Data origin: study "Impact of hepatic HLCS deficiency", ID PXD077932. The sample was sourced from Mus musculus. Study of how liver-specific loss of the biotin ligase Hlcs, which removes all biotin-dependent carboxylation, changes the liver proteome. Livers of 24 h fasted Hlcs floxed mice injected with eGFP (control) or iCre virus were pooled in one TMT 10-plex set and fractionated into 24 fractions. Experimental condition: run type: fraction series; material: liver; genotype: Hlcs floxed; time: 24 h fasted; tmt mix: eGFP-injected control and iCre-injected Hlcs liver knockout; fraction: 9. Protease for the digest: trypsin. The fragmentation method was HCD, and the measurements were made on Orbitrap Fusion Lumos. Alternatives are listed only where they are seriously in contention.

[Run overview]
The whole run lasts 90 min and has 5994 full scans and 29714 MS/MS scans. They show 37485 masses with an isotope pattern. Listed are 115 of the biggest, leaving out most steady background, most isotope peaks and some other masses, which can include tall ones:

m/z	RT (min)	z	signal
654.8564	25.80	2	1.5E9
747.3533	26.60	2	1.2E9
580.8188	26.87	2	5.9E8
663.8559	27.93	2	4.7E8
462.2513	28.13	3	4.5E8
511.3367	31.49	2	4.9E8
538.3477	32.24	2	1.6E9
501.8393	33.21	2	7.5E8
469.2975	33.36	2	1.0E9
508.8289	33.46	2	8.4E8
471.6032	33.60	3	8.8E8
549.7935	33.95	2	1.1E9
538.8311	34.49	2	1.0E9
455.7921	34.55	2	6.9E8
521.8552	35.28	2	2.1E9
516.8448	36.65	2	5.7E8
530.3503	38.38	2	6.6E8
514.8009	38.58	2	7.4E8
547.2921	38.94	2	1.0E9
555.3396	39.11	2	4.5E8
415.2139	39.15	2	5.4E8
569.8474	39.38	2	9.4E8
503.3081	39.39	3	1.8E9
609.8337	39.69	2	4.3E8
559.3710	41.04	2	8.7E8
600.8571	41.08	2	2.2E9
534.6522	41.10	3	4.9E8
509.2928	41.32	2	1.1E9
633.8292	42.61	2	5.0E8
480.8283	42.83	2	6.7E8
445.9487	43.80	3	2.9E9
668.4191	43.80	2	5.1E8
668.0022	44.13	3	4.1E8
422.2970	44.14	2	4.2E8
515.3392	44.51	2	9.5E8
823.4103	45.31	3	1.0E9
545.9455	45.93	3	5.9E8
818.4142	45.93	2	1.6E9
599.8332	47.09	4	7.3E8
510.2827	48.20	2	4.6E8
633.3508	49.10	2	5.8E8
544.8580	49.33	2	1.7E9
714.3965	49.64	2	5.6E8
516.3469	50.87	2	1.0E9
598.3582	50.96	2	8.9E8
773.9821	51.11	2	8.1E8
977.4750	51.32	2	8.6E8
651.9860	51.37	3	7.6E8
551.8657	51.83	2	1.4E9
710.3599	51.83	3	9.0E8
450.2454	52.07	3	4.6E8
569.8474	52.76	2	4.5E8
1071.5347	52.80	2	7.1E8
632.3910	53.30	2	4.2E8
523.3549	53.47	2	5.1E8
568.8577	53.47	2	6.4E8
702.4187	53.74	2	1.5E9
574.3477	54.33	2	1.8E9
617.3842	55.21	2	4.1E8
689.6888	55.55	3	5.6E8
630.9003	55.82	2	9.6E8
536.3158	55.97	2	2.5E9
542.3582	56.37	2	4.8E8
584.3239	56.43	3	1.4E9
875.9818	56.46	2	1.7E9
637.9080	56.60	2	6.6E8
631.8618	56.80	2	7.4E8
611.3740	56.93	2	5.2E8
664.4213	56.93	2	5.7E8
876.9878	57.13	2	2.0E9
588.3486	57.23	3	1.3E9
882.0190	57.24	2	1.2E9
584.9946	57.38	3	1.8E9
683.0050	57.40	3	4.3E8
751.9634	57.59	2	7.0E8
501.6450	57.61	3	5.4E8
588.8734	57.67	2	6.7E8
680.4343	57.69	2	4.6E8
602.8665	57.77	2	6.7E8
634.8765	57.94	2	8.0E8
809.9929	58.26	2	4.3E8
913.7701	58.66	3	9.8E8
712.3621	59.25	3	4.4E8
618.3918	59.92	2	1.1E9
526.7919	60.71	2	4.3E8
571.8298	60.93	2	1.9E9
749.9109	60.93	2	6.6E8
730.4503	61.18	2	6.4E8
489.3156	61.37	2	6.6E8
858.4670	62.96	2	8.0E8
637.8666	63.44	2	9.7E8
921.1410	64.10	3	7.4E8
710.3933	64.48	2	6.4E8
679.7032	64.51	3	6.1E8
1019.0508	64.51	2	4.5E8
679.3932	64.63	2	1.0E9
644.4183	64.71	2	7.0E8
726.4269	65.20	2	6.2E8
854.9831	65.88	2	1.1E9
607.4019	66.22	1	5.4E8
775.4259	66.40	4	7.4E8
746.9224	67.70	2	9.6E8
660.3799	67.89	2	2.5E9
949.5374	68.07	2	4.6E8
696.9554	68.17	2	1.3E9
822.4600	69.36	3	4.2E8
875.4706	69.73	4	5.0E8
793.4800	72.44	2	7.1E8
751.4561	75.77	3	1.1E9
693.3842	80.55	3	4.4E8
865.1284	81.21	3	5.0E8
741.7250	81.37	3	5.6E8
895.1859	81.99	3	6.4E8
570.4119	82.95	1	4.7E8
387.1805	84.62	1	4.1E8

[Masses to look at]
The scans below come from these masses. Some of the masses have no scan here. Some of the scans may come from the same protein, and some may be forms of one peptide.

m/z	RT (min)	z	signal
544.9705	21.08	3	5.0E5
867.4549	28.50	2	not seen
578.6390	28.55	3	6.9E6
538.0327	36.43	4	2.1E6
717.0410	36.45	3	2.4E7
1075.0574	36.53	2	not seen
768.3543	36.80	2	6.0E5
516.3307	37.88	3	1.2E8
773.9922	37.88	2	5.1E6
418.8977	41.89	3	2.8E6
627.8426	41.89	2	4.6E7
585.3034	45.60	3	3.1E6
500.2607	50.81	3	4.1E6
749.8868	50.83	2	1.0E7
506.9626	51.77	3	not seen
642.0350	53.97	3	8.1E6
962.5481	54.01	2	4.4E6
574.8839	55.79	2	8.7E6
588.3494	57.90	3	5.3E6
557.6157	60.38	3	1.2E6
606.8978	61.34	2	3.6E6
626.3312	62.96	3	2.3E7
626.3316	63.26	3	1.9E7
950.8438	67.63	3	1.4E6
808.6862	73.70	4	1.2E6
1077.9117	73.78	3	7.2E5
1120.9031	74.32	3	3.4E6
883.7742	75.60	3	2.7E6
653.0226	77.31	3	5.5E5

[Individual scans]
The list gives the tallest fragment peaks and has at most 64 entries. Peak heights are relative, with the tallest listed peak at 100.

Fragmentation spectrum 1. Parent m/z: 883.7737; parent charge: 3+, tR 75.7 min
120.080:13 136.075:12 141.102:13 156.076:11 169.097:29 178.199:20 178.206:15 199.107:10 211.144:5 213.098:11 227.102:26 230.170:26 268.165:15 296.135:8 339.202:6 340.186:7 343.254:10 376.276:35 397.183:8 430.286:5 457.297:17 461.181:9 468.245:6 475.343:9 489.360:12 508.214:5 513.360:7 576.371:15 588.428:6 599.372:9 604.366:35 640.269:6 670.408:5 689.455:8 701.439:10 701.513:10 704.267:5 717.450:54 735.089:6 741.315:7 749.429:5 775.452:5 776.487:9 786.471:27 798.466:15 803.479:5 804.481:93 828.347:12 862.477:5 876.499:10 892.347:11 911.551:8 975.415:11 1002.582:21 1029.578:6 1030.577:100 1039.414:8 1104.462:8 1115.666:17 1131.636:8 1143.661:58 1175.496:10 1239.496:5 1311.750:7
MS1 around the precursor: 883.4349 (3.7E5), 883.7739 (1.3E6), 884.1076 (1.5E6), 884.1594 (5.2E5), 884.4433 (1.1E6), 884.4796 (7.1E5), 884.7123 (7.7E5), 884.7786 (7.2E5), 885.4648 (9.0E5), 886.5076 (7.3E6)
Peak labels: 1030.58 (b7), 804.48 (b5), 1143.66 (b8), 717.45 (b4), 604.37 (b3), 169.10 (int PA), 786.47 (b5-H2O), 230.17 (whole tag), 227.10 (int PE), 1002.58 (a7), 457.30 (b2), 1115.67 (a8), 576.37 (a3), 268.17 (int PAV), 141.10 (int PA-CO), 120.08 (immonium F), 828.35 (y8-CH4SO), 213.10 (y2), 975.42 (y9-CH4SO), 156.08 (y1), 892.35 (y8), 343.25 (b1), 199.11 (int PE-CO), 1175.50 (y11-CH4SO), 461.18 (y4), 776.49 (a5), 296.14 (y3-CH4SO), 397.18 (y4-CH4SO), 689.46 (a4), 1039.41 (y9), 1104.46 (y10-CH4SO), 340.19 (int PEL), 1311.75 (b10), 741.32 (y7-CH4SO), 339.20 (int PAVA), 640.27 (y6-CH4SO), 468.25 (int PAVAE), 1239.50 (y11), 704.27 (y6), 211.14 (int LP)
Best match: (tmt)-LNFLSPELPAVAEFSTNETM(ox)GH
Probability correct: 99%
Other candidates: none

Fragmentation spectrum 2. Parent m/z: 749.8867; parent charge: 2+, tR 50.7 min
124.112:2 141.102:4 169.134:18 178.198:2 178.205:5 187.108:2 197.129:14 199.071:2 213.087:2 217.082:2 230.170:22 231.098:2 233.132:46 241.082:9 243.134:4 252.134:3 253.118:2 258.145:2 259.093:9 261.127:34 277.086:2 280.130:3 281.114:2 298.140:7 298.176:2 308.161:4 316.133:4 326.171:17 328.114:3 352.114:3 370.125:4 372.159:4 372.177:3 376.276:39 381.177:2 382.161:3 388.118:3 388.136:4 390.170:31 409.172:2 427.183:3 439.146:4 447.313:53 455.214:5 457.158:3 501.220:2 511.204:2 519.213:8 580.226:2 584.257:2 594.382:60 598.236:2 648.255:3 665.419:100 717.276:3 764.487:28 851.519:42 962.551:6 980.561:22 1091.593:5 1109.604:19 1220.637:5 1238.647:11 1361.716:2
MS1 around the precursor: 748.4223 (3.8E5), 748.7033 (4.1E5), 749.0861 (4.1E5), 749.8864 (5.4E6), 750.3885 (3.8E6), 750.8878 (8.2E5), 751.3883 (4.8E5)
Peak labels: 665.42 (y4), 594.38 (y3), 447.31 (y2), 233.13 (a2), 851.52 (y6), 376.28 (y1), 261.13 (b2), 390.17 (b3), 764.49 (y5), 230.17 (whole tag), 980.56 (y7), 1109.60 (y8), 326.17 (b3-CH4SO), 197.13 (b2-CH4SO), 1238.65 (y9), 259.09 (int EE), 241.08 (int EE-H2O), 519.21 (b4), 962.55 (y7-H2O), 1091.59 (y8-H2O), 455.21 (b4-CH4SO), 1220.64 (y9-H2O), 388.14 (int EEE), 372.16 (b3-H2O), 243.13 (int LE), 370.13 (int EEE-H2O), 372.18 (int LEE), 717.28 (b6-H2O), 648.26 (b5), 199.07 (int ES-H2O), 584.26 (b5-CH4SO), 231.10 (int EE-CO), 258.15 (int SVA), 501.22 (int LEEE), 187.11 (int SV), 217.08 (int ES)
Best match: M(ox)LEEESVAFAK(tmt)
Probability correct: 99%
Other candidates: none

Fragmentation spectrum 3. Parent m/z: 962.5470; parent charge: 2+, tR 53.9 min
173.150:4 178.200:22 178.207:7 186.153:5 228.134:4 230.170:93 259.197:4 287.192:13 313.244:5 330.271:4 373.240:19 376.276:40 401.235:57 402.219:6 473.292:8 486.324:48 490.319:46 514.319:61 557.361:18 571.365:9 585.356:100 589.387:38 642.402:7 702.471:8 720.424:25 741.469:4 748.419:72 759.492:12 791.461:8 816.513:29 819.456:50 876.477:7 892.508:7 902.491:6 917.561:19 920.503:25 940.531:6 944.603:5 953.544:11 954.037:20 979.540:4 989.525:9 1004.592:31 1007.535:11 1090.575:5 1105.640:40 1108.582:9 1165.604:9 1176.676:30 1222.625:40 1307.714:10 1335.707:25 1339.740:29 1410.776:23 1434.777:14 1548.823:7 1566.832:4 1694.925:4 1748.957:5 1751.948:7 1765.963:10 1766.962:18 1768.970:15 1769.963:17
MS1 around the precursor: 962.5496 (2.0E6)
Peak labels: 585.36 (b4), 230.17 (whole tag), 748.42 (b5), 514.32 (b3), 401.24 (b2), 819.46 (b6), 486.32 (a3), 490.32 (y2), 376.28 (y1), 1222.63 (b11), 1105.64 (y9), 589.39 (y3), 1004.59 (y8), 1176.68 (y10), 1339.74 (y11), 816.51 (y6), 1335.71 (b12), 920.50 (b7), 720.42 (a5), 1410.78 (y12), 954.04 (precursor-NH3++), 917.56 (y7), 373.24 (a2), 557.36 (a4), 1434.78 (b13), 287.19 (b1), 759.49 (y5), 953.54 (precursor-H2O++), 1007.54 (b8), 1307.71 (a12), 1108.58 (b9), 1165.60 (b10), 989.53 (b8-H2O), 791.46 (a6), 702.47 (y4), 473.29 (y2-NH3), 892.51 (a7), 1548.82 (b14), 902.49 (b7-H2O), 1090.58 (b9-H2O), 228.13 (int NL), 259.20 (a1), 979.54 (a8)
Best match: (tmt)-GNLAYATSTGGIVNK(tmt)
Probability correct: 99%
Other candidates: none

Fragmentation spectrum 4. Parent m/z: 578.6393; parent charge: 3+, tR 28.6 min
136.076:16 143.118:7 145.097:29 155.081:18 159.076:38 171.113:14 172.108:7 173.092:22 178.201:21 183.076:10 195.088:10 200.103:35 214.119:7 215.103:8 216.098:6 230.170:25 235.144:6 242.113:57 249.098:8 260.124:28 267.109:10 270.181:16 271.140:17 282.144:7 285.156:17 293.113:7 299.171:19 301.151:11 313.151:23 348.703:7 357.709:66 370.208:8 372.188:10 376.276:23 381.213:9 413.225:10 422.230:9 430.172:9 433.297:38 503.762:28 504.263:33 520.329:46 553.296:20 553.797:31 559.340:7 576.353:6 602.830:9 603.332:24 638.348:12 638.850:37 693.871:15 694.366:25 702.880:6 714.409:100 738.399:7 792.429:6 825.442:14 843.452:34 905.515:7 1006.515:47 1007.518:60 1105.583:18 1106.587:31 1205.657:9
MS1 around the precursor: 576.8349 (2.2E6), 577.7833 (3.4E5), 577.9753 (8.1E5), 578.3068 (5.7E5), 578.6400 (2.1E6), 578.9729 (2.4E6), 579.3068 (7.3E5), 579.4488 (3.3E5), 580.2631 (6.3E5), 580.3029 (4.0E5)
Peak labels: 714.41 (y5), 357.71 (y5++), 242.11 (b3-H2O), 1006.52 (y7), 520.33 (y3), 159.08 (b2), 433.30 (y2), 200.10 (int AQ), 843.45 (y6), 504.26 (y7++ 13C), 145.10 (int AT-CO), 260.12 (b3), 503.76 (y7++), 230.17 (whole tag), 313.15 (b4-H2O), 376.28 (y1), 173.09 (int AT), 553.30 (y8++), 299.17 (int QAV), 1105.58 (y8), 155.08 (int AT-H2O), 271.14 (int AQA), 136.08 (immonium Y), 270.18 (int AVV), 693.87 (y11-NH3++), 171.11 (int AV), 825.44 (y6-H2O), 638.35 (y10++), 301.15 (int TAQ), 267.11 (int EH), 413.23 (y6-H2O++), 372.19 (int ATAQ), 195.09 (int HG), 602.83 (y9++), 422.23 (y6++), 430.17 (int YEH), 370.21 (int AQAV), 249.10 (int EH-H2O), 143.12 (int AV-CO), 348.70 (y5-H2O++), 293.11 (int YE), 172.11 (int AQ-CO), 559.34 (y4-H2O)
Best match: SATAQAVVYEHGSGK(tmt)
Probability correct: 99%
Other candidates: none

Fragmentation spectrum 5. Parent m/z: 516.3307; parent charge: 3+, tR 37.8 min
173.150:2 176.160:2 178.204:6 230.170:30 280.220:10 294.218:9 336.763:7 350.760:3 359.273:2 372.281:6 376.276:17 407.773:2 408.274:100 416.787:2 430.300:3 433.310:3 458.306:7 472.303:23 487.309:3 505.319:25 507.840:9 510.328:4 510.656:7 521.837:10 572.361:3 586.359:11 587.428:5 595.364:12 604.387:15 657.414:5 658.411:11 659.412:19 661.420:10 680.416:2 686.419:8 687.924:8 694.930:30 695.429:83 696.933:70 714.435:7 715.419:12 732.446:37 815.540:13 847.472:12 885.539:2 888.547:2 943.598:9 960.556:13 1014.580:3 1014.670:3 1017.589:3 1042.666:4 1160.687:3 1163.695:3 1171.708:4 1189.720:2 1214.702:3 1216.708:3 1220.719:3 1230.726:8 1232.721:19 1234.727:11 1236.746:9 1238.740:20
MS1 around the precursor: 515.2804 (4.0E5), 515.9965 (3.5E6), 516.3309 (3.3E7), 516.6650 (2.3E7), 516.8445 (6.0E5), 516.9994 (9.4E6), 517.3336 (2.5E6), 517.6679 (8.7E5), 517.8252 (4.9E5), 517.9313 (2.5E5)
Peak labels: 408.27 (b3++), 732.45 (y4), 230.17 (whole tag), 505.32 (y2), 472.30 (b4++), 376.28 (y1), 604.39 (y3), 960.56 (y6), 815.54 (b3), 847.47 (y5), 715.42 (y4-NH3), 586.36 (b6++), 521.84 (b5++), 294.22 (b1++), 943.60 (b4), 510.66 (precursor-NH3+++), 714.44 (y4-H2O), 587.43 (b1), 1042.67 (b5), 1171.71 (b6), 510.33 (precursor-H2O+++), 350.76 (b2++), 1014.67 (a5), 487.31 (y2-H2O)
Best match: (tmt)-K(tmt)LDQVEK(tmt)
Probability correct: 99%
Other candidates: none

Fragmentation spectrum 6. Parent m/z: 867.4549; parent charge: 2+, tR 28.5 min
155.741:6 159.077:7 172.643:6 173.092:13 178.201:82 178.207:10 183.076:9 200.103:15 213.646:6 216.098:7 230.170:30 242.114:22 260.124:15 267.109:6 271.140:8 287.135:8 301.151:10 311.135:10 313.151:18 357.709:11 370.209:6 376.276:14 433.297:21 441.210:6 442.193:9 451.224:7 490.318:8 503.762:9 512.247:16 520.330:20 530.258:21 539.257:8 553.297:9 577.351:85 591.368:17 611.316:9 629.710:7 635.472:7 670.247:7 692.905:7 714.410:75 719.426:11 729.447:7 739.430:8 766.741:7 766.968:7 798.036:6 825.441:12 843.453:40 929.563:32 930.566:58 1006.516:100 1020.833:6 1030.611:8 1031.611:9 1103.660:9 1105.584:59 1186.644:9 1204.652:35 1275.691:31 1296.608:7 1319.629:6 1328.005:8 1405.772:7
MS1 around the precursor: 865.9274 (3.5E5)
Same neutral mass as scan 4, at another charge and at about the same time. The peaks in common include scan 4's y2, y3, y5, y6, y7, y7++, y8 and y8++.
Peak labels: 1006.52 (y7), 577.35 (y4), 714.41 (y5), 1105.58 (y8), 843.45 (y6), 1204.65 (y9), 1275.69 (y10), 230.17 (whole tag), 242.11 (b3-H2O), 530.26 (b6), 433.30 (y2), 520.33 (y3), 313.15 (b4-H2O), 512.25 (b6-H2O), 200.10 (int AQ), 260.12 (b3), 376.28 (y1), 173.09 (int AT), 825.44 (y6-H2O), 301.15 (int TAQ), 553.30 (y8++), 442.19 (b5-NH3), 1186.64 (y9-H2O), 611.32 (b7-H2O), 503.76 (y7++), 271.14 (int AQA), 159.08 (b2), 267.11 (int EH), 441.21 (b5-H2O), 370.21 (int AQAV)
Best match: SATAQAVVYEHGSGK(tmt)
Probability correct: 99%
Other candidates: none

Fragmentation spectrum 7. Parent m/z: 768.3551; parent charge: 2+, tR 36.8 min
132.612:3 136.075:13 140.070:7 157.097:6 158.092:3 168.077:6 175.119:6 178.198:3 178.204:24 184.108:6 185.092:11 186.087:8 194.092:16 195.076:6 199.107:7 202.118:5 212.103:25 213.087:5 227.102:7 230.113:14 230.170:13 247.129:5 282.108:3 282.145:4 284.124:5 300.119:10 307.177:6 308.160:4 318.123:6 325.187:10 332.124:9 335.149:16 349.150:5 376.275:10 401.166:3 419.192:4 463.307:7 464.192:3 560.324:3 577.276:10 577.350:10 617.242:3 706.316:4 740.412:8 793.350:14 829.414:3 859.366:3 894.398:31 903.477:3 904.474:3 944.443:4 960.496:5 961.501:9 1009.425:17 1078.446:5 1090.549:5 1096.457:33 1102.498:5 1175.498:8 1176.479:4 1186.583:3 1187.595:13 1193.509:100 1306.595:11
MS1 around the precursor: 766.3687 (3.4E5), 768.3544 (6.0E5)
Peak labels: 1193.51 (y10), 1096.46 (y9), 894.40 (y7), 212.10 (b2-H2O), 1009.43 (y8), 335.15 (y2), 230.11 (b2), 793.35 (y6), 185.09 (int PS), 1306.60 (y11), 300.12 (int PSD), 577.28 (y4), 325.19 (b3-H2O), 1175.50 (y10-H2O), 157.10 (int PS-CO), 318.12 (y2-NH3), 175.12 (y1), 202.12 (a2), 1078.45 (y9-H2O), 213.09 (b2-NH3), 706.32 (y5), 1176.48 (y10-NH3), 282.11 (int PSD-H2O), 401.17 (int PSDT), 158.09 (y1-NH3), 617.24 (int PSDTSE), 464.19 (y3)
Best match: QTLPSDTSELEC(cam)R
Probability correct: 99%
Other candidates: none

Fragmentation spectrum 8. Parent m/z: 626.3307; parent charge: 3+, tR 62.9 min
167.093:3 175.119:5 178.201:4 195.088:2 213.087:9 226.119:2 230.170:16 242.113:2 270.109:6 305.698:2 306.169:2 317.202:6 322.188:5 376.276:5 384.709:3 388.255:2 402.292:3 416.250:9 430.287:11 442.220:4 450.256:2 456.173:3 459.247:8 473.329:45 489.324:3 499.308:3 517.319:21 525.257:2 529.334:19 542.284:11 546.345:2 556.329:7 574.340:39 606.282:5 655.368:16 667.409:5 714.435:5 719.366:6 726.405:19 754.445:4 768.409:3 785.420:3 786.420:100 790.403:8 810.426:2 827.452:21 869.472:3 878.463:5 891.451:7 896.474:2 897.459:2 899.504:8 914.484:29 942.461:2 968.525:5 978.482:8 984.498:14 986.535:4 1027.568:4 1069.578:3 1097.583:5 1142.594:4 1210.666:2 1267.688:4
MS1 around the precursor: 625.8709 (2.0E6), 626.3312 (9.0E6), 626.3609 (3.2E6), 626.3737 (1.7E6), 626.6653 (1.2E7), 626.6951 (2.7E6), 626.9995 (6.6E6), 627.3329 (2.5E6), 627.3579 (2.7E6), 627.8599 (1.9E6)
Peak labels: 786.42 (b6), 574.34 (b4), 914.48 (y8-CH4SO), 827.45 (y7-CH4SO), 517.32 (b3), 726.41 (y6-CH4SO), 230.17 (whole tag), 655.37 (y5-CH4SO), 542.28 (y4-CH4SO), 430.29 (b2), 213.09 (int PD), 459.25 (y3), 978.48 (y8), 899.50 (b7), 790.40 (y6), 891.45 (y7), 556.33 (b4-H2O), 317.20 (b1), 719.37 (y5), 270.11 (int GPD), 322.19 (y2), 606.28 (y4), 175.12 (y1), 968.53 (b8-H2O), 1027.57 (y9-CH4SO), 442.22 (y3-NH3), 986.54 (b8), 1142.59 (y10-CH4SO), 768.41 (b6-H2O), 402.29 (a2), 499.31 (b3-H2O), 1069.58 (b9-H2O), 489.32 (a3), 546.35 (a4), 242.11 (int SGP)
Best match: (tmt)-SLSGPDLSTALM(ox)HFR
Probability correct: 99%
Other candidates: none

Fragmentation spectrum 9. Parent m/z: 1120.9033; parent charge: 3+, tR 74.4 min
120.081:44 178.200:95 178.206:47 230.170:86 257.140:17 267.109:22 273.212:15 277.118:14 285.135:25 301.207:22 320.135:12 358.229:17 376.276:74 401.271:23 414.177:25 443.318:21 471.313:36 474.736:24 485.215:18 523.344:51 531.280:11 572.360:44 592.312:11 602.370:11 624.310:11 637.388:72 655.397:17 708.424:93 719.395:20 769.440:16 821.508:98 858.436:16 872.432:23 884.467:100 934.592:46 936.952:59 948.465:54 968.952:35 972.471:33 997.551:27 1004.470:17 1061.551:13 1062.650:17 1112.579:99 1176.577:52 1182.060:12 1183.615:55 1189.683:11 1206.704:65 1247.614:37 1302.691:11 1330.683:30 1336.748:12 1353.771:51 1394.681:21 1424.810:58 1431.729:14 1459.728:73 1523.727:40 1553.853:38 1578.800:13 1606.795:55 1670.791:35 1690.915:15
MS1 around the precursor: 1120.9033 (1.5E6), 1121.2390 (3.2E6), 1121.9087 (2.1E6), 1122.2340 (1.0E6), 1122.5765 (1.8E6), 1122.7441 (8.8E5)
Peak labels: 884.47 (b7-CH4SO), 1112.58 (b9-CH4SO), 821.51 (y5), 708.42 (y4), 230.17 (whole tag), 376.28 (y1), 1459.73 (b12-CH4SO), 637.39 (y3), 1206.70 (y9), 1424.81 (y11), 1606.80 (b13-CH4SO), 1183.62 (b10-CH4SO), 948.47 (b7), 1176.58 (b9), 523.34 (y2), 1353.77 (y10), 934.59 (y6), 120.08 (immonium F), 572.36 (b4), 1523.73 (b12), 1553.85 (y12), 1247.61 (b10), 471.31 (b3), 968.95 (b15++), 1670.79 (b13), 1330.68 (b11-CH4SO), 997.55 (b8-CH4SO), 414.18 (int EFH), 285.14 (int FH), 267.11 (int HE), 301.21 (b1), 1394.68 (b11), 443.32 (a3), 719.40 (b5), 485.22 (int FHEA), 257.14 (int FH-CO), 655.40 (b5-CH4SO), 1062.65 (y7), 1004.47 (b16++), 358.23 (b2), 769.44 (b6-CH4SO), 273.21 (a1), 1690.92 (y13), 277.12 (int FE), 1061.55 (b8), 1336.75 (y10-NH3), 1189.68 (y9-NH3)
Best match: (tmt)-AGLTM(ox)NDIDAFEFHEAFSGQILANFK(tmt)
Probability correct: 99%
Other candidates: none

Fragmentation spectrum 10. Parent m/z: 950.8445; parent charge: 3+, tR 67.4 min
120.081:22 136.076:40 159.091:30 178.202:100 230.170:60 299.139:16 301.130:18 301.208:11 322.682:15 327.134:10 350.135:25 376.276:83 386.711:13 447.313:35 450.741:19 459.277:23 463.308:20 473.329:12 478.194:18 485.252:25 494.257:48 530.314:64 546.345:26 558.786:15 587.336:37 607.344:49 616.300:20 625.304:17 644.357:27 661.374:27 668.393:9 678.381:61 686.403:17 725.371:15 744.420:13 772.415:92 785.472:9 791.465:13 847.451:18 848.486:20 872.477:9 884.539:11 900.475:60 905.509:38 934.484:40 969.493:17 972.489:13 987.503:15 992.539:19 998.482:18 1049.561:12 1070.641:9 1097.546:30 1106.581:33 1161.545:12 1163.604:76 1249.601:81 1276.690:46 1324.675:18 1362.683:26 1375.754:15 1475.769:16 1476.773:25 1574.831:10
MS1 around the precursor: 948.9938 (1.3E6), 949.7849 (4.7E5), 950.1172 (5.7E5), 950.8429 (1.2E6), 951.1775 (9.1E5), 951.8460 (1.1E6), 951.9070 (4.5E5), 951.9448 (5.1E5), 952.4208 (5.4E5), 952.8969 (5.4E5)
Peak labels: 772.42 (b7), 376.28 (y1), 1249.60 (b11), 1163.60 (y11), 530.31 (b4), 678.38 (y4), 900.48 (b8), 230.17 (whole tag), 607.34 (y3), 1276.69 (y12), 905.51 (y7), 587.34 (b5), 447.31 (y2), 1106.58 (y10), 644.36 (b6), 1362.68 (b12), 1476.77 (b13 13C), 350.14 (int SFD), 459.28 (b3), 120.08 (immonium F), 848.49 (y6), 992.54 (y8), 478.19 (int QSFD), 969.49 (b9-H2O), 1475.77 (b13), 987.50 (b9), 1375.75 (y13), 744.42 (a7), 791.47 (y5), 1049.56 (y9), 301.21 (b1), 1574.83 (b14), 872.48 (a8)
Best match: (tmt)-ASAAGGQQSFDLLVIGGGSGGLAC(cam)AK(tmt)
Probability correct: 99%
Other candidates: none

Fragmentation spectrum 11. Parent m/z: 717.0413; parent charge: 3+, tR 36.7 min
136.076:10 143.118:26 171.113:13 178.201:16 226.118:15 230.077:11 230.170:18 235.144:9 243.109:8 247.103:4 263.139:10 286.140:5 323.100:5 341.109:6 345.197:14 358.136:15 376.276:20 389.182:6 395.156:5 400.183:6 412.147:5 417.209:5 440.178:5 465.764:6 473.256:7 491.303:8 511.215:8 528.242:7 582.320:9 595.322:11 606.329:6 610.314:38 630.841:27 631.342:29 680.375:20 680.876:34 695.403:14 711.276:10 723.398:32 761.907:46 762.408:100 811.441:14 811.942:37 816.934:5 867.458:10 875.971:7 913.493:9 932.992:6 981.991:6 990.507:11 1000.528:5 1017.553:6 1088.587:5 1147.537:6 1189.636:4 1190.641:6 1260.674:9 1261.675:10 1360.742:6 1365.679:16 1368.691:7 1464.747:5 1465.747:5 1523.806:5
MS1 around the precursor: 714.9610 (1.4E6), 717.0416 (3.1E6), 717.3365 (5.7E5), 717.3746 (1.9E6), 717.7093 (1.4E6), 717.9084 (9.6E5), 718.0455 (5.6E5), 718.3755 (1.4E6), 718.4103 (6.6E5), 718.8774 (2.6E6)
Peak labels: 761.91 (y12++), 631.34 (y10++ 13C), 630.84 (y10++), 143.12 (a2), 680.38 (y11++), 376.28 (y1), 230.17 (whole tag), 358.14 (int DNQ), 811.44 (y13++), 171.11 (b2), 595.32 (y9++), 1261.68 (y10 13C), 136.08 (immonium Y), 913.49 (y6-NH3), 1260.67 (y10), 491.30 (y2), 511.22 (b5-NH3), 528.24 (b5), 1017.55 (y7), 400.18 (b4), 465.76 (y6++), 1190.64 (y9 13C), 606.33 (y3), 286.14 (b3), 1000.53 (y7-NH3), 1088.59 (y8), 1189.64 (y9)
Best match: AVDNQVYVATASPARDDK(tmt)
Probability correct: 99%
Other candidates: none

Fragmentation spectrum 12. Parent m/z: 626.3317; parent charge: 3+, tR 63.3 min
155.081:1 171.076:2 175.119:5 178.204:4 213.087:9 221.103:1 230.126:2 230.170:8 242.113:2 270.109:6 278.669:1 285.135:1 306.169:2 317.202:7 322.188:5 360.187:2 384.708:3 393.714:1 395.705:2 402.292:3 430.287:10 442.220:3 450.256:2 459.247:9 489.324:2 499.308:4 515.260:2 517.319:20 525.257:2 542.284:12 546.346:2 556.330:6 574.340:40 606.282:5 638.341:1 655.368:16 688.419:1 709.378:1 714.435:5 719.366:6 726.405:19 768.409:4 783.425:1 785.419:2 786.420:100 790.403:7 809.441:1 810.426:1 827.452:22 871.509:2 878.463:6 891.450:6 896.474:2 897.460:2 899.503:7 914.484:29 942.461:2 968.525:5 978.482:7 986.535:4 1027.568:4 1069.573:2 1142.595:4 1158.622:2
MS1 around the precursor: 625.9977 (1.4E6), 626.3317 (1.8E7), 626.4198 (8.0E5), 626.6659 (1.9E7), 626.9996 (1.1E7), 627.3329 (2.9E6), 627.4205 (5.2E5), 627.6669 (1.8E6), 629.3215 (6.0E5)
Same precursor as scan 8 and at about the same time. Shared peaks include scan 8's y1, y2, y3, y4, y5, y6, y7 and y8.
Peak labels: 786.42 (b6), 574.34 (b4), 914.48 (y8-CH4SO), 827.45 (y7-CH4SO), 517.32 (b3), 726.41 (y6-CH4SO), 655.37 (y5-CH4SO), 542.28 (y4-CH4SO), 430.29 (b2), 459.25 (y3), 213.09 (int PD), 230.17 (whole tag), 978.48 (y8), 899.50 (b7), 790.40 (y6), 317.20 (b1), 891.45 (y7), 270.11 (int GPD), 719.37 (y5), 556.33 (b4-H2O), 968.53 (b8-H2O), 322.19 (y2), 606.28 (y4), 175.12 (y1), 1142.60 (y10-CH4SO), 1027.57 (y9-CH4SO), 768.41 (b6-H2O), 499.31 (b3-H2O), 986.54 (b8), 442.22 (y3-NH3), 402.29 (a2), 489.32 (a3), 1069.57 (b9-H2O), 242.11 (int SGP), 1158.62 (b10), 546.35 (a4), 230.13 (y3++), 360.19 (y5++), 395.71 (y6++), 871.51 (a7), 155.08 (int GP), 285.14 (int HF)
Best match: (tmt)-SLSGPDLSTALM(ox)HFR
Probability correct: 99%
Other candidates: none

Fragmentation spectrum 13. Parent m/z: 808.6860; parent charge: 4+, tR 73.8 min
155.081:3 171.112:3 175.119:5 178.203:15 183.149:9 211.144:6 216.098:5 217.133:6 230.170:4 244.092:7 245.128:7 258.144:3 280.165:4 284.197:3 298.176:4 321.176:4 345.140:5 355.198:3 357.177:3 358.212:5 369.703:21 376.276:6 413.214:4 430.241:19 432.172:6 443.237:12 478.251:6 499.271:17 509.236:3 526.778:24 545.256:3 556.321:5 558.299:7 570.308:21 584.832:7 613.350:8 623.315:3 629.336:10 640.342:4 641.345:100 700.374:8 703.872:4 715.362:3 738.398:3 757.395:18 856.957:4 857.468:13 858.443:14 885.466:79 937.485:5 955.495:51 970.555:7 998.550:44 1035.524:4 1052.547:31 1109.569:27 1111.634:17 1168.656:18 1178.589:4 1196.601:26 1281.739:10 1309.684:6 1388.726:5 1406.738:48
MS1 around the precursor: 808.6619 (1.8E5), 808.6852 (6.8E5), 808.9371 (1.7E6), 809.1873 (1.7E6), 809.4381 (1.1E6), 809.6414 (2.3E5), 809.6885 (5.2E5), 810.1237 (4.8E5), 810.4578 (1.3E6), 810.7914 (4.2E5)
Peak labels: 641.35 (b5), 885.47 (b7), 955.50 (y10), 1406.74 (y15), 998.55 (b8), 1052.55 (y11), 1109.57 (y12), 1196.60 (y13), 526.78 (y11++), 570.31 (b4), 430.24 (y4), 757.40 (y8), 1168.66 (b10), 1111.63 (b9), 499.27 (b3), 858.44 (y9), 857.47 (a7), 1281.74 (b11), 629.34 (y6), 183.15 (int LP-CO), 613.35 (a5), 700.37 (y7), 244.09 (int NE), 970.56 (a8), 245.13 (int PF), 558.30 (y5), 217.13 (int PF-CO), 211.14 (int LP), 478.25 (y10++), 1309.68 (y14), 432.17 (int STNE), 345.14 (int TNE), 216.10 (int TN), 358.21 (int PFL), 937.49 (y10-H2O), 175.12 (y1), 1388.73 (y15-H2O), 298.18 (int PLS), 703.87 (y15++), 280.17 (int PLS-H2O), 230.17 (whole tag), 1035.52 (y11-NH3), 413.21 (y4-NH3), 1178.59 (y13-H2O), 738.40 (b6), 171.11 (int LG), 355.20 (int PLSG), 155.08 (int GP), 284.20 (int LLG), 357.18 (int NEL), 258.14 (int GLS)
Best match: (tmt)-GPDAAPFLLGLSTNELPLSGPPTGAAQPSAR
Probability correct: 99%
Other candidates: none

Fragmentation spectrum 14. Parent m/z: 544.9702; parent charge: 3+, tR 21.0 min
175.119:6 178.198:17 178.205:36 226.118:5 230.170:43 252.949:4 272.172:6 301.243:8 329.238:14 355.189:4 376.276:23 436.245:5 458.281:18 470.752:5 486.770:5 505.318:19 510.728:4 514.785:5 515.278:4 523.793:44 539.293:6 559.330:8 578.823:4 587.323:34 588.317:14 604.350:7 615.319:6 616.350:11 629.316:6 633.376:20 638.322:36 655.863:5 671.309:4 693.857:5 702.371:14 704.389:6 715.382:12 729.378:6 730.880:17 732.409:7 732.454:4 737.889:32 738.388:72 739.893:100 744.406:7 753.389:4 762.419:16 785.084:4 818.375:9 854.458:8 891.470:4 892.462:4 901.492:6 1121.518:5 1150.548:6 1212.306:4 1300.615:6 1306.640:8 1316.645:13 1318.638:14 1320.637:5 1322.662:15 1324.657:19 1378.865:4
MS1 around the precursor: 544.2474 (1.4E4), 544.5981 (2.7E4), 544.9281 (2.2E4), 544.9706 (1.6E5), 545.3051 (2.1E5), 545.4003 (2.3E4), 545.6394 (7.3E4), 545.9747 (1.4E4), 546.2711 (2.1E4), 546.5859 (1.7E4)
Peak labels: 523.79 (y6++), 230.17 (whole tag), 587.32 (b3), 376.28 (y1), 633.38 (y3), 505.32 (y2), 458.28 (b2), 762.42 (y4), 588.32 (y7++), 329.24 (b1), 715.38 (b4), 616.35 (y3-NH3), 301.24 (a1), 854.46 (b5-NH3), 559.33 (a3), 744.41 (y4-H2O), 629.32 (b8++), 539.29 (precursor-NH3+++), 901.49 (y5-NH3), 436.25 (b5++), 514.79 (y6-H2O++), 515.28 (y6-NH3++)
Best match: (tmt)-VEEQREQEK(tmt)
Probability correct: 99%
Other candidates: none

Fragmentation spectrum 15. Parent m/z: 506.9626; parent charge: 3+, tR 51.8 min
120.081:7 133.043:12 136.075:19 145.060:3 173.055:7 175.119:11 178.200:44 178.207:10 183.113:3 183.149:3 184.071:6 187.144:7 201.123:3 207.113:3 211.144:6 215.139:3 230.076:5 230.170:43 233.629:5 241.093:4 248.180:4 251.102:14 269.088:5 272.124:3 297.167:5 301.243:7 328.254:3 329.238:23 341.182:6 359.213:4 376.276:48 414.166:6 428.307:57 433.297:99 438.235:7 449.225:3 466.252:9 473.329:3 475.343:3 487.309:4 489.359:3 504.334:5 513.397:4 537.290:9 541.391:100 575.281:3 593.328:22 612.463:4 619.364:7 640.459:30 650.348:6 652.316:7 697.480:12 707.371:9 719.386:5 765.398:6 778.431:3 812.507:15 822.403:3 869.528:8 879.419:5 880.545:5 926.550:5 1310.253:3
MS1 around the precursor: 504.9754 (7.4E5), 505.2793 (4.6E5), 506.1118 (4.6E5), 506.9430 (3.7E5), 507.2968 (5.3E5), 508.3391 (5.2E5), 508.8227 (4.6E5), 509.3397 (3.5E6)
Peak labels: 541.39 (b3), 433.30 (y2), 428.31 (b2), 376.28 (y1), 230.17 (whole tag), 640.46 (b4), 329.24 (b1), 593.33 (y3), 812.51 (b6), 697.48 (b5), 133.04 (immonium C(cam)), 707.37 (y5), 869.53 (b7), 301.24 (a1), 173.06 (int GD), 650.35 (y4), 297.17 (y3++), 879.42 (y7), 926.55 (b8), 230.08 (int GDG), 513.40 (a3), 612.46 (a4), 145.06 (int GD-CO), 272.12 (int VGD), 822.40 (y6)
Best match: (tmt)-VVLVGDGGC(cam)GK(tmt)
Probability correct: 99%
Other candidates: none

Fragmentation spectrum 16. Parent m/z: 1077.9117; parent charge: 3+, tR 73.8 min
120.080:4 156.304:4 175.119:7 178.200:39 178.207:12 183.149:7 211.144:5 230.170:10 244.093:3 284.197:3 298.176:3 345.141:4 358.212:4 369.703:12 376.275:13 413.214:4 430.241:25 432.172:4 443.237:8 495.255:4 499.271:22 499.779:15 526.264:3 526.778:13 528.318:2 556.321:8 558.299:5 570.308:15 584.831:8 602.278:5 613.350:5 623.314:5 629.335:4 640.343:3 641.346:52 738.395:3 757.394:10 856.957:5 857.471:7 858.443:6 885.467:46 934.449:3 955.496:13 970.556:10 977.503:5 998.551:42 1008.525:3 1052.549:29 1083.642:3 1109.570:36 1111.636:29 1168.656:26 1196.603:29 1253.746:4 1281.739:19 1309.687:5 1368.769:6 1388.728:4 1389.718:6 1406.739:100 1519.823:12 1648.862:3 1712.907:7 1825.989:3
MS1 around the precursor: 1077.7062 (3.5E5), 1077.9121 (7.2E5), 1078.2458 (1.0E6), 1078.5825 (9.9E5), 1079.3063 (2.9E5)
Same neutral mass as scan 13, at another charge and at about the same time. The peaks in common include that scan's y9, y10, y11, y11++, y12, y13, y14 and y15.
Peak labels: 1406.74 (y15), 641.35 (b5), 885.47 (b7), 998.55 (b8), 1109.57 (y12), 1052.55 (y11), 1111.64 (b9), 1196.60 (y13), 1168.66 (b10), 430.24 (y4), 499.27 (b3), 1281.74 (b11), 570.31 (b4), 526.78 (y11++), 955.50 (y10), 1519.82 (y16), 230.17 (whole tag), 970.56 (a8), 757.39 (y8), 1712.91 (b15), 175.12 (y1), 183.15 (int LP-CO), 857.47 (a7), 1389.72 (y15-NH3), 858.44 (y9), 1368.77 (b12), 1309.69 (y14), 211.14 (int LP), 613.35 (a5), 558.30 (y5), 1253.75 (a11), 432.17 (int STNE), 120.08 (immonium F), 1388.73 (y15-H2O), 495.26 (int PPTGAA), 413.21 (y4-NH3), 358.21 (int PFL), 629.34 (y6), 345.14 (int TNE), 298.18 (int PLS), 244.09 (int NE), 1083.64 (a9), 1825.99 (b16), 284.20 (int LLG), 1648.86 (y17), 526.26 (int PTGAAQ), 738.40 (b6), 528.32 (int PFLLG)
Best match: (tmt)-GPDAAPFLLGLSTNELPLSGPPTGAAQPSAR
Probability correct: 99%
Other candidates: none

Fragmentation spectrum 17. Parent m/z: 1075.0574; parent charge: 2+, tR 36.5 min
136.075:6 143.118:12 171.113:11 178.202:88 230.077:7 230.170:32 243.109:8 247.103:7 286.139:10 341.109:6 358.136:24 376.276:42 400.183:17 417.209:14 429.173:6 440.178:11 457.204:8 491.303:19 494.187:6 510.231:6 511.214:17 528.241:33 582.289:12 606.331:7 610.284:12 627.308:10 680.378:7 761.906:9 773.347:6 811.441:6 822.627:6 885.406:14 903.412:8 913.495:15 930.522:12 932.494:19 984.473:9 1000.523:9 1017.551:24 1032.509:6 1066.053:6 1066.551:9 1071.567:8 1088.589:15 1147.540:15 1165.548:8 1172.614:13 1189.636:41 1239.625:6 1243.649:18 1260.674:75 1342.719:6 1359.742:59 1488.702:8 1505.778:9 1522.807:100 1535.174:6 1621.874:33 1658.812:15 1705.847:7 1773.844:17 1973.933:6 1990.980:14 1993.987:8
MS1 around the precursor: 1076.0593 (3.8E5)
Same neutral mass as scan 11, at another charge and at about the same time. Recurring here: scan 11's y3, y7, y8, y9, y10, y11++, y12++ and y13++.
Peak labels: 1522.81 (y12), 1260.67 (y10), 1359.74 (y11), 376.28 (y1), 1189.64 (y9), 1621.87 (y13), 528.24 (b5), 230.17 (whole tag), 1017.55 (y7), 358.14 (int DNQ), 491.30 (y2), 932.49 (y15++), 1243.65 (y10-NH3), 1773.84 (b17), 511.21 (b5-NH3), 400.18 (b4), 913.50 (y6-NH3), 1658.81 (b16), 1088.59 (y8), 1172.61 (y9-NH3), 930.52 (y6), 143.12 (a2), 610.28 (b6-NH3), 171.11 (b2), 286.14 (b3), 627.31 (b6), 1505.78 (y12-NH3), 761.91 (y12++), 1000.52 (y7-NH3), 1066.55 (precursor-NH3++), 457.20 (int VDNQ), 243.11 (int NQ), 1071.57 (y8-NH3), 230.08 (int DN), 680.38 (y11++), 606.33 (y3), 811.44 (y13++), 1342.72 (y11-NH3), 773.35 (b7-NH3), 136.08 (immonium Y), 1066.05 (precursor-H2O++), 510.23 (b5-H2O)
Best match: AVDNQVYVATASPARDDK(tmt)
Probability correct: 99%
Other candidates: none

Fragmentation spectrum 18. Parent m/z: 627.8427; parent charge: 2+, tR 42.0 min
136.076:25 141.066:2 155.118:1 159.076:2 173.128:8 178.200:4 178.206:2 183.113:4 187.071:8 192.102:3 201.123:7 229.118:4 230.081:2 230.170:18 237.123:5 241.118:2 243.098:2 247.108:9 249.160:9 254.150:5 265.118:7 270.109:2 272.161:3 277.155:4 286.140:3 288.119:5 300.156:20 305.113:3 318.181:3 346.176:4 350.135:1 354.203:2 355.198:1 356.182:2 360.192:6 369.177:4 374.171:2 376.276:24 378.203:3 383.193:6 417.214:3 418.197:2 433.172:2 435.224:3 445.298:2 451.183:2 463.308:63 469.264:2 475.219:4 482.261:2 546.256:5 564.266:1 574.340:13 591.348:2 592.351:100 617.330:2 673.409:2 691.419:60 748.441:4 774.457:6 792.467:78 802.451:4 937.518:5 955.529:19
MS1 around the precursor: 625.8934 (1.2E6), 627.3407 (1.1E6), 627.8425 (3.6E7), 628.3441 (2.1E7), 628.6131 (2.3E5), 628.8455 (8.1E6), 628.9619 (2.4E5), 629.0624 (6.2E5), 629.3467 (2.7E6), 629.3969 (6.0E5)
Peak labels: 592.35 (y3), 792.47 (y5), 463.31 (y2), 691.42 (y4), 136.08 (immonium Y), 376.28 (y1), 300.16 (b3), 955.53 (y6), 230.17 (whole tag), 574.34 (y3-H2O), 249.16 (int LY-CO), 247.11 (int YT-H2O), 187.07 (b2), 173.13 (int TV-CO), 265.12 (int YT), 201.12 (int TV), 360.19 (int LYT-H2O), 774.46 (y5-H2O), 937.52 (y6-H2O), 237.12 (int YT-CO), 546.26 (b5-H2O), 277.16 (int LY), 229.12 (int DL), 183.11 (int TV-H2O), 272.16 (a3), 378.20 (int LYT), 159.08 (a2), 673.41 (y4-H2O), 445.30 (y2-H2O), 469.26 (y6-H2O++), 564.27 (b5)
Best match: ADLYTVESK(tmt)
Probability correct: 99%
Other candidates: none

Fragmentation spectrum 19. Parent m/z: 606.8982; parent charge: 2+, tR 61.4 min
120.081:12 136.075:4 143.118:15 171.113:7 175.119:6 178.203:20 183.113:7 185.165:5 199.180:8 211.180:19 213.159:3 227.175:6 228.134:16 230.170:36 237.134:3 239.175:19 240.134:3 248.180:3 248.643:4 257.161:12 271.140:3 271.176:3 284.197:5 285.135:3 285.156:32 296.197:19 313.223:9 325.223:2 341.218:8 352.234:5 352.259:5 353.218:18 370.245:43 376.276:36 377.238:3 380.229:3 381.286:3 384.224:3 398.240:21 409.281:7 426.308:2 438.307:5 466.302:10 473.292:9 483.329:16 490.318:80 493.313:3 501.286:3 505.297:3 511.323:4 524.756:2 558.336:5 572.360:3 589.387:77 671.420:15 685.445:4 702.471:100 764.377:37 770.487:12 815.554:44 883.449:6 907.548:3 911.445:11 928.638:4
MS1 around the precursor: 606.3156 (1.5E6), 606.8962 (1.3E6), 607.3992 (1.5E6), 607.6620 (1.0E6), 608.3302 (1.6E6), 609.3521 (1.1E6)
Peak labels: 702.47 (y4), 490.32 (y2), 589.39 (y3), 815.55 (y5), 370.25 (a5), 230.17 (whole tag), 376.28 (y1), 285.16 (b4), 398.24 (b5), 228.13 (b3), 483.33 (a6), 143.12 (a2), 257.16 (a4), 473.29 (y2-NH3), 341.22 (int LGGL), 199.18 (int LI-CO), 171.11 (b2), 227.18 (int LI), 185.17 (int LV-CO), 284.20 (int GLI), 511.32 (b6), 928.64 (y6), 685.45 (y4-NH3), 572.36 (y3-NH3), 493.31 (b6-H2O), 380.23 (b5-H2O), 213.16 (int LV)
Best match: GLGGLILVNK(tmt)
Probability correct: 99%
Other candidates: none

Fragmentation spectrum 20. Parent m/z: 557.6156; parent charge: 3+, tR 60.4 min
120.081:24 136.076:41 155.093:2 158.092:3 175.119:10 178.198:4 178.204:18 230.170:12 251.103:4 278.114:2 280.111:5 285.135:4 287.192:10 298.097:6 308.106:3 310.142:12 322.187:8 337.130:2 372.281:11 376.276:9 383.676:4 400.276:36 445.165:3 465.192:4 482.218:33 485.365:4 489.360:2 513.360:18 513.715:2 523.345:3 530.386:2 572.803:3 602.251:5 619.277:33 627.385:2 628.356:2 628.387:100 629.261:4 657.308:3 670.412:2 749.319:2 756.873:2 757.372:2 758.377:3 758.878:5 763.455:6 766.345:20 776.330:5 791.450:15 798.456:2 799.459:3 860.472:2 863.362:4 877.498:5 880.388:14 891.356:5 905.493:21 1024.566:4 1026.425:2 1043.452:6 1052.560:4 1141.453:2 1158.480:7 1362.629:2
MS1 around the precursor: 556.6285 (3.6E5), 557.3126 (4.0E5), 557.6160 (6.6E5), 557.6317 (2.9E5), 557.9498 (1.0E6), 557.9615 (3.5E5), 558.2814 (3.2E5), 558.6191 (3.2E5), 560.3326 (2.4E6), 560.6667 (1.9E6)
Peak labels: 628.39 (b4), 136.08 (immonium Y), 400.28 (b2), 619.28 (y4), 482.22 (y3), 120.08 (immonium F), 905.49 (b6), 766.35 (y5), 513.36 (b3), 791.45 (b5), 880.39 (y6), 310.14 (y4++), 230.17 (whole tag), 372.28 (a2), 287.19 (b1), 175.12 (y1), 322.19 (y2), 1158.48 (y8), 298.10 (int HC(cam)), 763.46 (a5), 1043.45 (y7), 602.25 (y4-NH3), 280.11 (int C(cam)F-CO), 877.50 (a6), 465.19 (y3-NH3), 485.37 (a3), 285.14 (int FH), 863.36 (y6-NH3), 383.68 (y5++), 1024.57 (a7), 1052.56 (b7), 445.17 (int FHC(cam)), 158.09 (y1-NH3), 308.11 (int C(cam)F), 1026.43 (y7-NH3), 1141.45 (y8-NH3), 513.72 (y7-NH3++), 749.32 (y5-NH3), 278.11 (int YN)
Best match: (tmt)-GLIDYNFHC(cam)FR
Probability correct: 99%
Other candidates: none

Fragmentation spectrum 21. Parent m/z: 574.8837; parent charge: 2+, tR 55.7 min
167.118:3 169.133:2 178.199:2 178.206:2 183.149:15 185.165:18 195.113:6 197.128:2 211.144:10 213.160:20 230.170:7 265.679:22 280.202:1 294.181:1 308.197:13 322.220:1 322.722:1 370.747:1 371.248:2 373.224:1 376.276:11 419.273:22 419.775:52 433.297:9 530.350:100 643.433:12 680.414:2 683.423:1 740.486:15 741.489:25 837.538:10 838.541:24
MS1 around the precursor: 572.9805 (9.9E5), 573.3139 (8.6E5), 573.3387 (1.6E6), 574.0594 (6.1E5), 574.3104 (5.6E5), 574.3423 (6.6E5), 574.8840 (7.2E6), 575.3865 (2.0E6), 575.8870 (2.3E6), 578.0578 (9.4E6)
Peak labels: 530.35 (y3), 419.27 (y6++), 213.16 (b2), 185.17 (a2), 740.49 (y5), 183.15 (int PL-CO), 308.20 (int PPL), 643.43 (y4), 376.28 (y1), 837.54 (y6), 211.14 (int PL), 433.30 (y2), 230.17 (whole tag), 195.11 (int PP), 167.12 (int PP-CO), 197.13 (int VP), 169.13 (int VP-CO), 322.22 (y4++), 294.18 (int VPP), 370.75 (y5++)
Best match: IVVPPLPGK(tmt)
Probability correct: 99%
Other candidates: none

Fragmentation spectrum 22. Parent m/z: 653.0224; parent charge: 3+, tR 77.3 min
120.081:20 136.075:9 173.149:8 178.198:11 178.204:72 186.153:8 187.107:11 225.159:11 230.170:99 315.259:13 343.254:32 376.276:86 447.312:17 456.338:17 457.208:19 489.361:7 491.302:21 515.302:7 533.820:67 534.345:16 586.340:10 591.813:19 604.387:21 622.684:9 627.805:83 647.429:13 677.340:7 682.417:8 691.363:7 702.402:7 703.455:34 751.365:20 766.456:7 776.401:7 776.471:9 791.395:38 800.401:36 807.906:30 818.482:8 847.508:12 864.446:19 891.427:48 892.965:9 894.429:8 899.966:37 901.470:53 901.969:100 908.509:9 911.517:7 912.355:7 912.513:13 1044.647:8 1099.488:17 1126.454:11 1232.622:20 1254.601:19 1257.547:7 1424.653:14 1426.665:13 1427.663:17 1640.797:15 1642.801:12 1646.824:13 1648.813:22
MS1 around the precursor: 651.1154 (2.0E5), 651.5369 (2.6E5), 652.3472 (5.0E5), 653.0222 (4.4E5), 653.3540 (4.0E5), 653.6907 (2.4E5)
Peak labels: 230.17 (whole tag), 376.28 (y1), 533.82 (y7++), 891.43 (b5), 703.46 (y4), 343.25 (b1), 807.91 (y11++), 491.30 (y2), 604.39 (y3), 751.37 (y10++), 1254.60 (b8), 456.34 (b2), 315.26 (a1), 776.40 (b4)
Best match: (tmt)-LIC(cam)C(cam)DILDVLDK(tmt), carrying a sodium ion in place of a proton (+21.982 Da) at an undetermined site
Probability correct: 90%
Other candidates: none

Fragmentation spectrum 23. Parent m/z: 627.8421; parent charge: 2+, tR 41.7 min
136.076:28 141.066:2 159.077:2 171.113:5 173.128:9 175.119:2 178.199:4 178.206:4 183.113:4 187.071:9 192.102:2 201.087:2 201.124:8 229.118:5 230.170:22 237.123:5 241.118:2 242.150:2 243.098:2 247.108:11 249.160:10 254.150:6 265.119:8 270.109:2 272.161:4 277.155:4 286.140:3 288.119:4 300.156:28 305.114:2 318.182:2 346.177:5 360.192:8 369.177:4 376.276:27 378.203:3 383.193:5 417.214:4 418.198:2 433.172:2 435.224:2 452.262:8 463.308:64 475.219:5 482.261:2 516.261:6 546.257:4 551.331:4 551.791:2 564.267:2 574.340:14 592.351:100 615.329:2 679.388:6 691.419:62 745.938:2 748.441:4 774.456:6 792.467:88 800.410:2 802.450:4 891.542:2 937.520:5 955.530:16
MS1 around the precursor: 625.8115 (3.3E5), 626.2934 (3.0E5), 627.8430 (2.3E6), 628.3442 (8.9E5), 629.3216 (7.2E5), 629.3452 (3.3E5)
The same precursor as scan 18 and at about the same time. Recurring here: that scan's b3, b5, y1, y2, y3, y4, y5 and y6.
Peak labels: 592.35 (y3), 792.47 (y5), 463.31 (y2), 691.42 (y4), 300.16 (b3), 136.08 (immonium Y), 376.28 (y1), 230.17 (whole tag), 955.53 (y6), 574.34 (y3-H2O), 247.11 (int YT-H2O), 249.16 (int LY-CO), 187.07 (b2), 173.13 (int TV-CO), 265.12 (int YT), 201.12 (int TV), 360.19 (int LYT-H2O), 774.46 (y5-H2O), 229.12 (int DL), 237.12 (int YT-CO), 937.52 (y6-H2O), 546.26 (b5-H2O), 183.11 (int TV-H2O), 272.16 (a3), 277.16 (int LY), 378.20 (int LYT), 159.08 (a2), 564.27 (b5)
Best match: ADLYTVESK(tmt)
Probability correct: 99%
Other candidates: none

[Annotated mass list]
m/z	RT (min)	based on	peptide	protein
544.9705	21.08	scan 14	(tmt)-VEEQREQEK(tmt)	Wasf2
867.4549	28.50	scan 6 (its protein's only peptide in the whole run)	SATAQAVVYEHGSGK(tmt)	Mrps9 (rests on one peptide)
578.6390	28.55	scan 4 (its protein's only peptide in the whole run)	SATAQAVVYEHGSGK(tmt)	Mrps9 (rests on one peptide)
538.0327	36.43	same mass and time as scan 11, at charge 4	AVDNQVYVATASPARDDK(tmt)	Nit2
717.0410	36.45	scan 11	AVDNQVYVATASPARDDK(tmt)	Nit2
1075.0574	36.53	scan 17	AVDNQVYVATASPARDDK(tmt)	Nit2
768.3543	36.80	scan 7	QTLPSDTSELEC(cam)R	Wasf2
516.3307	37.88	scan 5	(tmt)-K(tmt)LDQVEK(tmt)	Atp5po
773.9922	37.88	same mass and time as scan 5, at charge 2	(tmt)-K(tmt)LDQVEK(tmt)	Atp5po
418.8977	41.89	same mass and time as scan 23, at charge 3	ADLYTVESK(tmt)	Nit2
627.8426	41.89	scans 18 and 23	ADLYTVESK(tmt)	Nit2
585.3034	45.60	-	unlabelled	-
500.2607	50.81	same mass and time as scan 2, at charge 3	M(ox)LEEESVAFAK(tmt)	Septin10
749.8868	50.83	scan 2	M(ox)LEEESVAFAK(tmt)	Septin10
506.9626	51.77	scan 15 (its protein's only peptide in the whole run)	(tmt)-VVLVGDGGC(cam)GK(tmt)	Rhod (rests on one peptide)
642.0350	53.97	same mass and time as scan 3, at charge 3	(tmt)-GNLAYATSTGGIVNK(tmt)	Asrgl1
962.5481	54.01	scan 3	(tmt)-GNLAYATSTGGIVNK(tmt)	Asrgl1
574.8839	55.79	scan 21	IVVPPLPGK(tmt)	Snx12
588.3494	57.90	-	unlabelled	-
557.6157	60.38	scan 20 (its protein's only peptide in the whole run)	(tmt)-GLIDYNFHC(cam)FR	Rragc (or a close relative) (rests on one peptide)
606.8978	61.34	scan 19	GLGGLILVNK(tmt)	Asrgl1
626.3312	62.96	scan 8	(tmt)-SLSGPDLSTALM(ox)HFR	Mgst1
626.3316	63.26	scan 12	(tmt)-SLSGPDLSTALM(ox)HFR	Mgst1
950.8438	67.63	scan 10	(tmt)-ASAAGGQQSFDLLVIGGGSGGLAC(cam)AK(tmt)	Txnrd2
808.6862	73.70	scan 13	(tmt)-GPDAAPFLLGLSTNELPLSGPPTGAAQPSAR	Iba57
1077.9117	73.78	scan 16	(tmt)-GPDAAPFLLGLSTNELPLSGPPTGAAQPSAR	Iba57
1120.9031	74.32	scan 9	(tmt)-AGLTM(ox)NDIDAFEFHEAFSGQILANFK(tmt)	Hadhb
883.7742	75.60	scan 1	(tmt)-LNFLSPELPAVAEFSTNETM(ox)GH	Hadhb
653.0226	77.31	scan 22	(tmt)-LIC(cam)C(cam)DILDVLDK(tmt) with a sodium ion in place of a proton (+21.982 Da); the site is not settled	Ywhae

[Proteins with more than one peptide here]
- Scans 1 and 9: 2 peptides of Trifunctional enzyme subunit beta, mitochondrial (Hadhb, Q99JY0). These scans cover residues 205-226 and 367-392 of its 475 residues.
- Scans 3 and 19: 2 peptides of Isoaspartyl peptidase/L-asparaginase (Asrgl1, Q8C0M9). These scans cover residues 195-209 and 278-287 of its 326 residues.
- Scans 7 and 14: 2 peptides of Actin-binding protein WASF2 (Wasf2, Q8BH43). These scans cover residues 16-28 and 452-460 of its 497 residues.
- Scans 11, 17, 18 and 23: 2 peptides of Omega-amidase NIT2 (Nit2, Q9JHW2). These scans cover residues 196-213 and 266-274 of its 276 residues.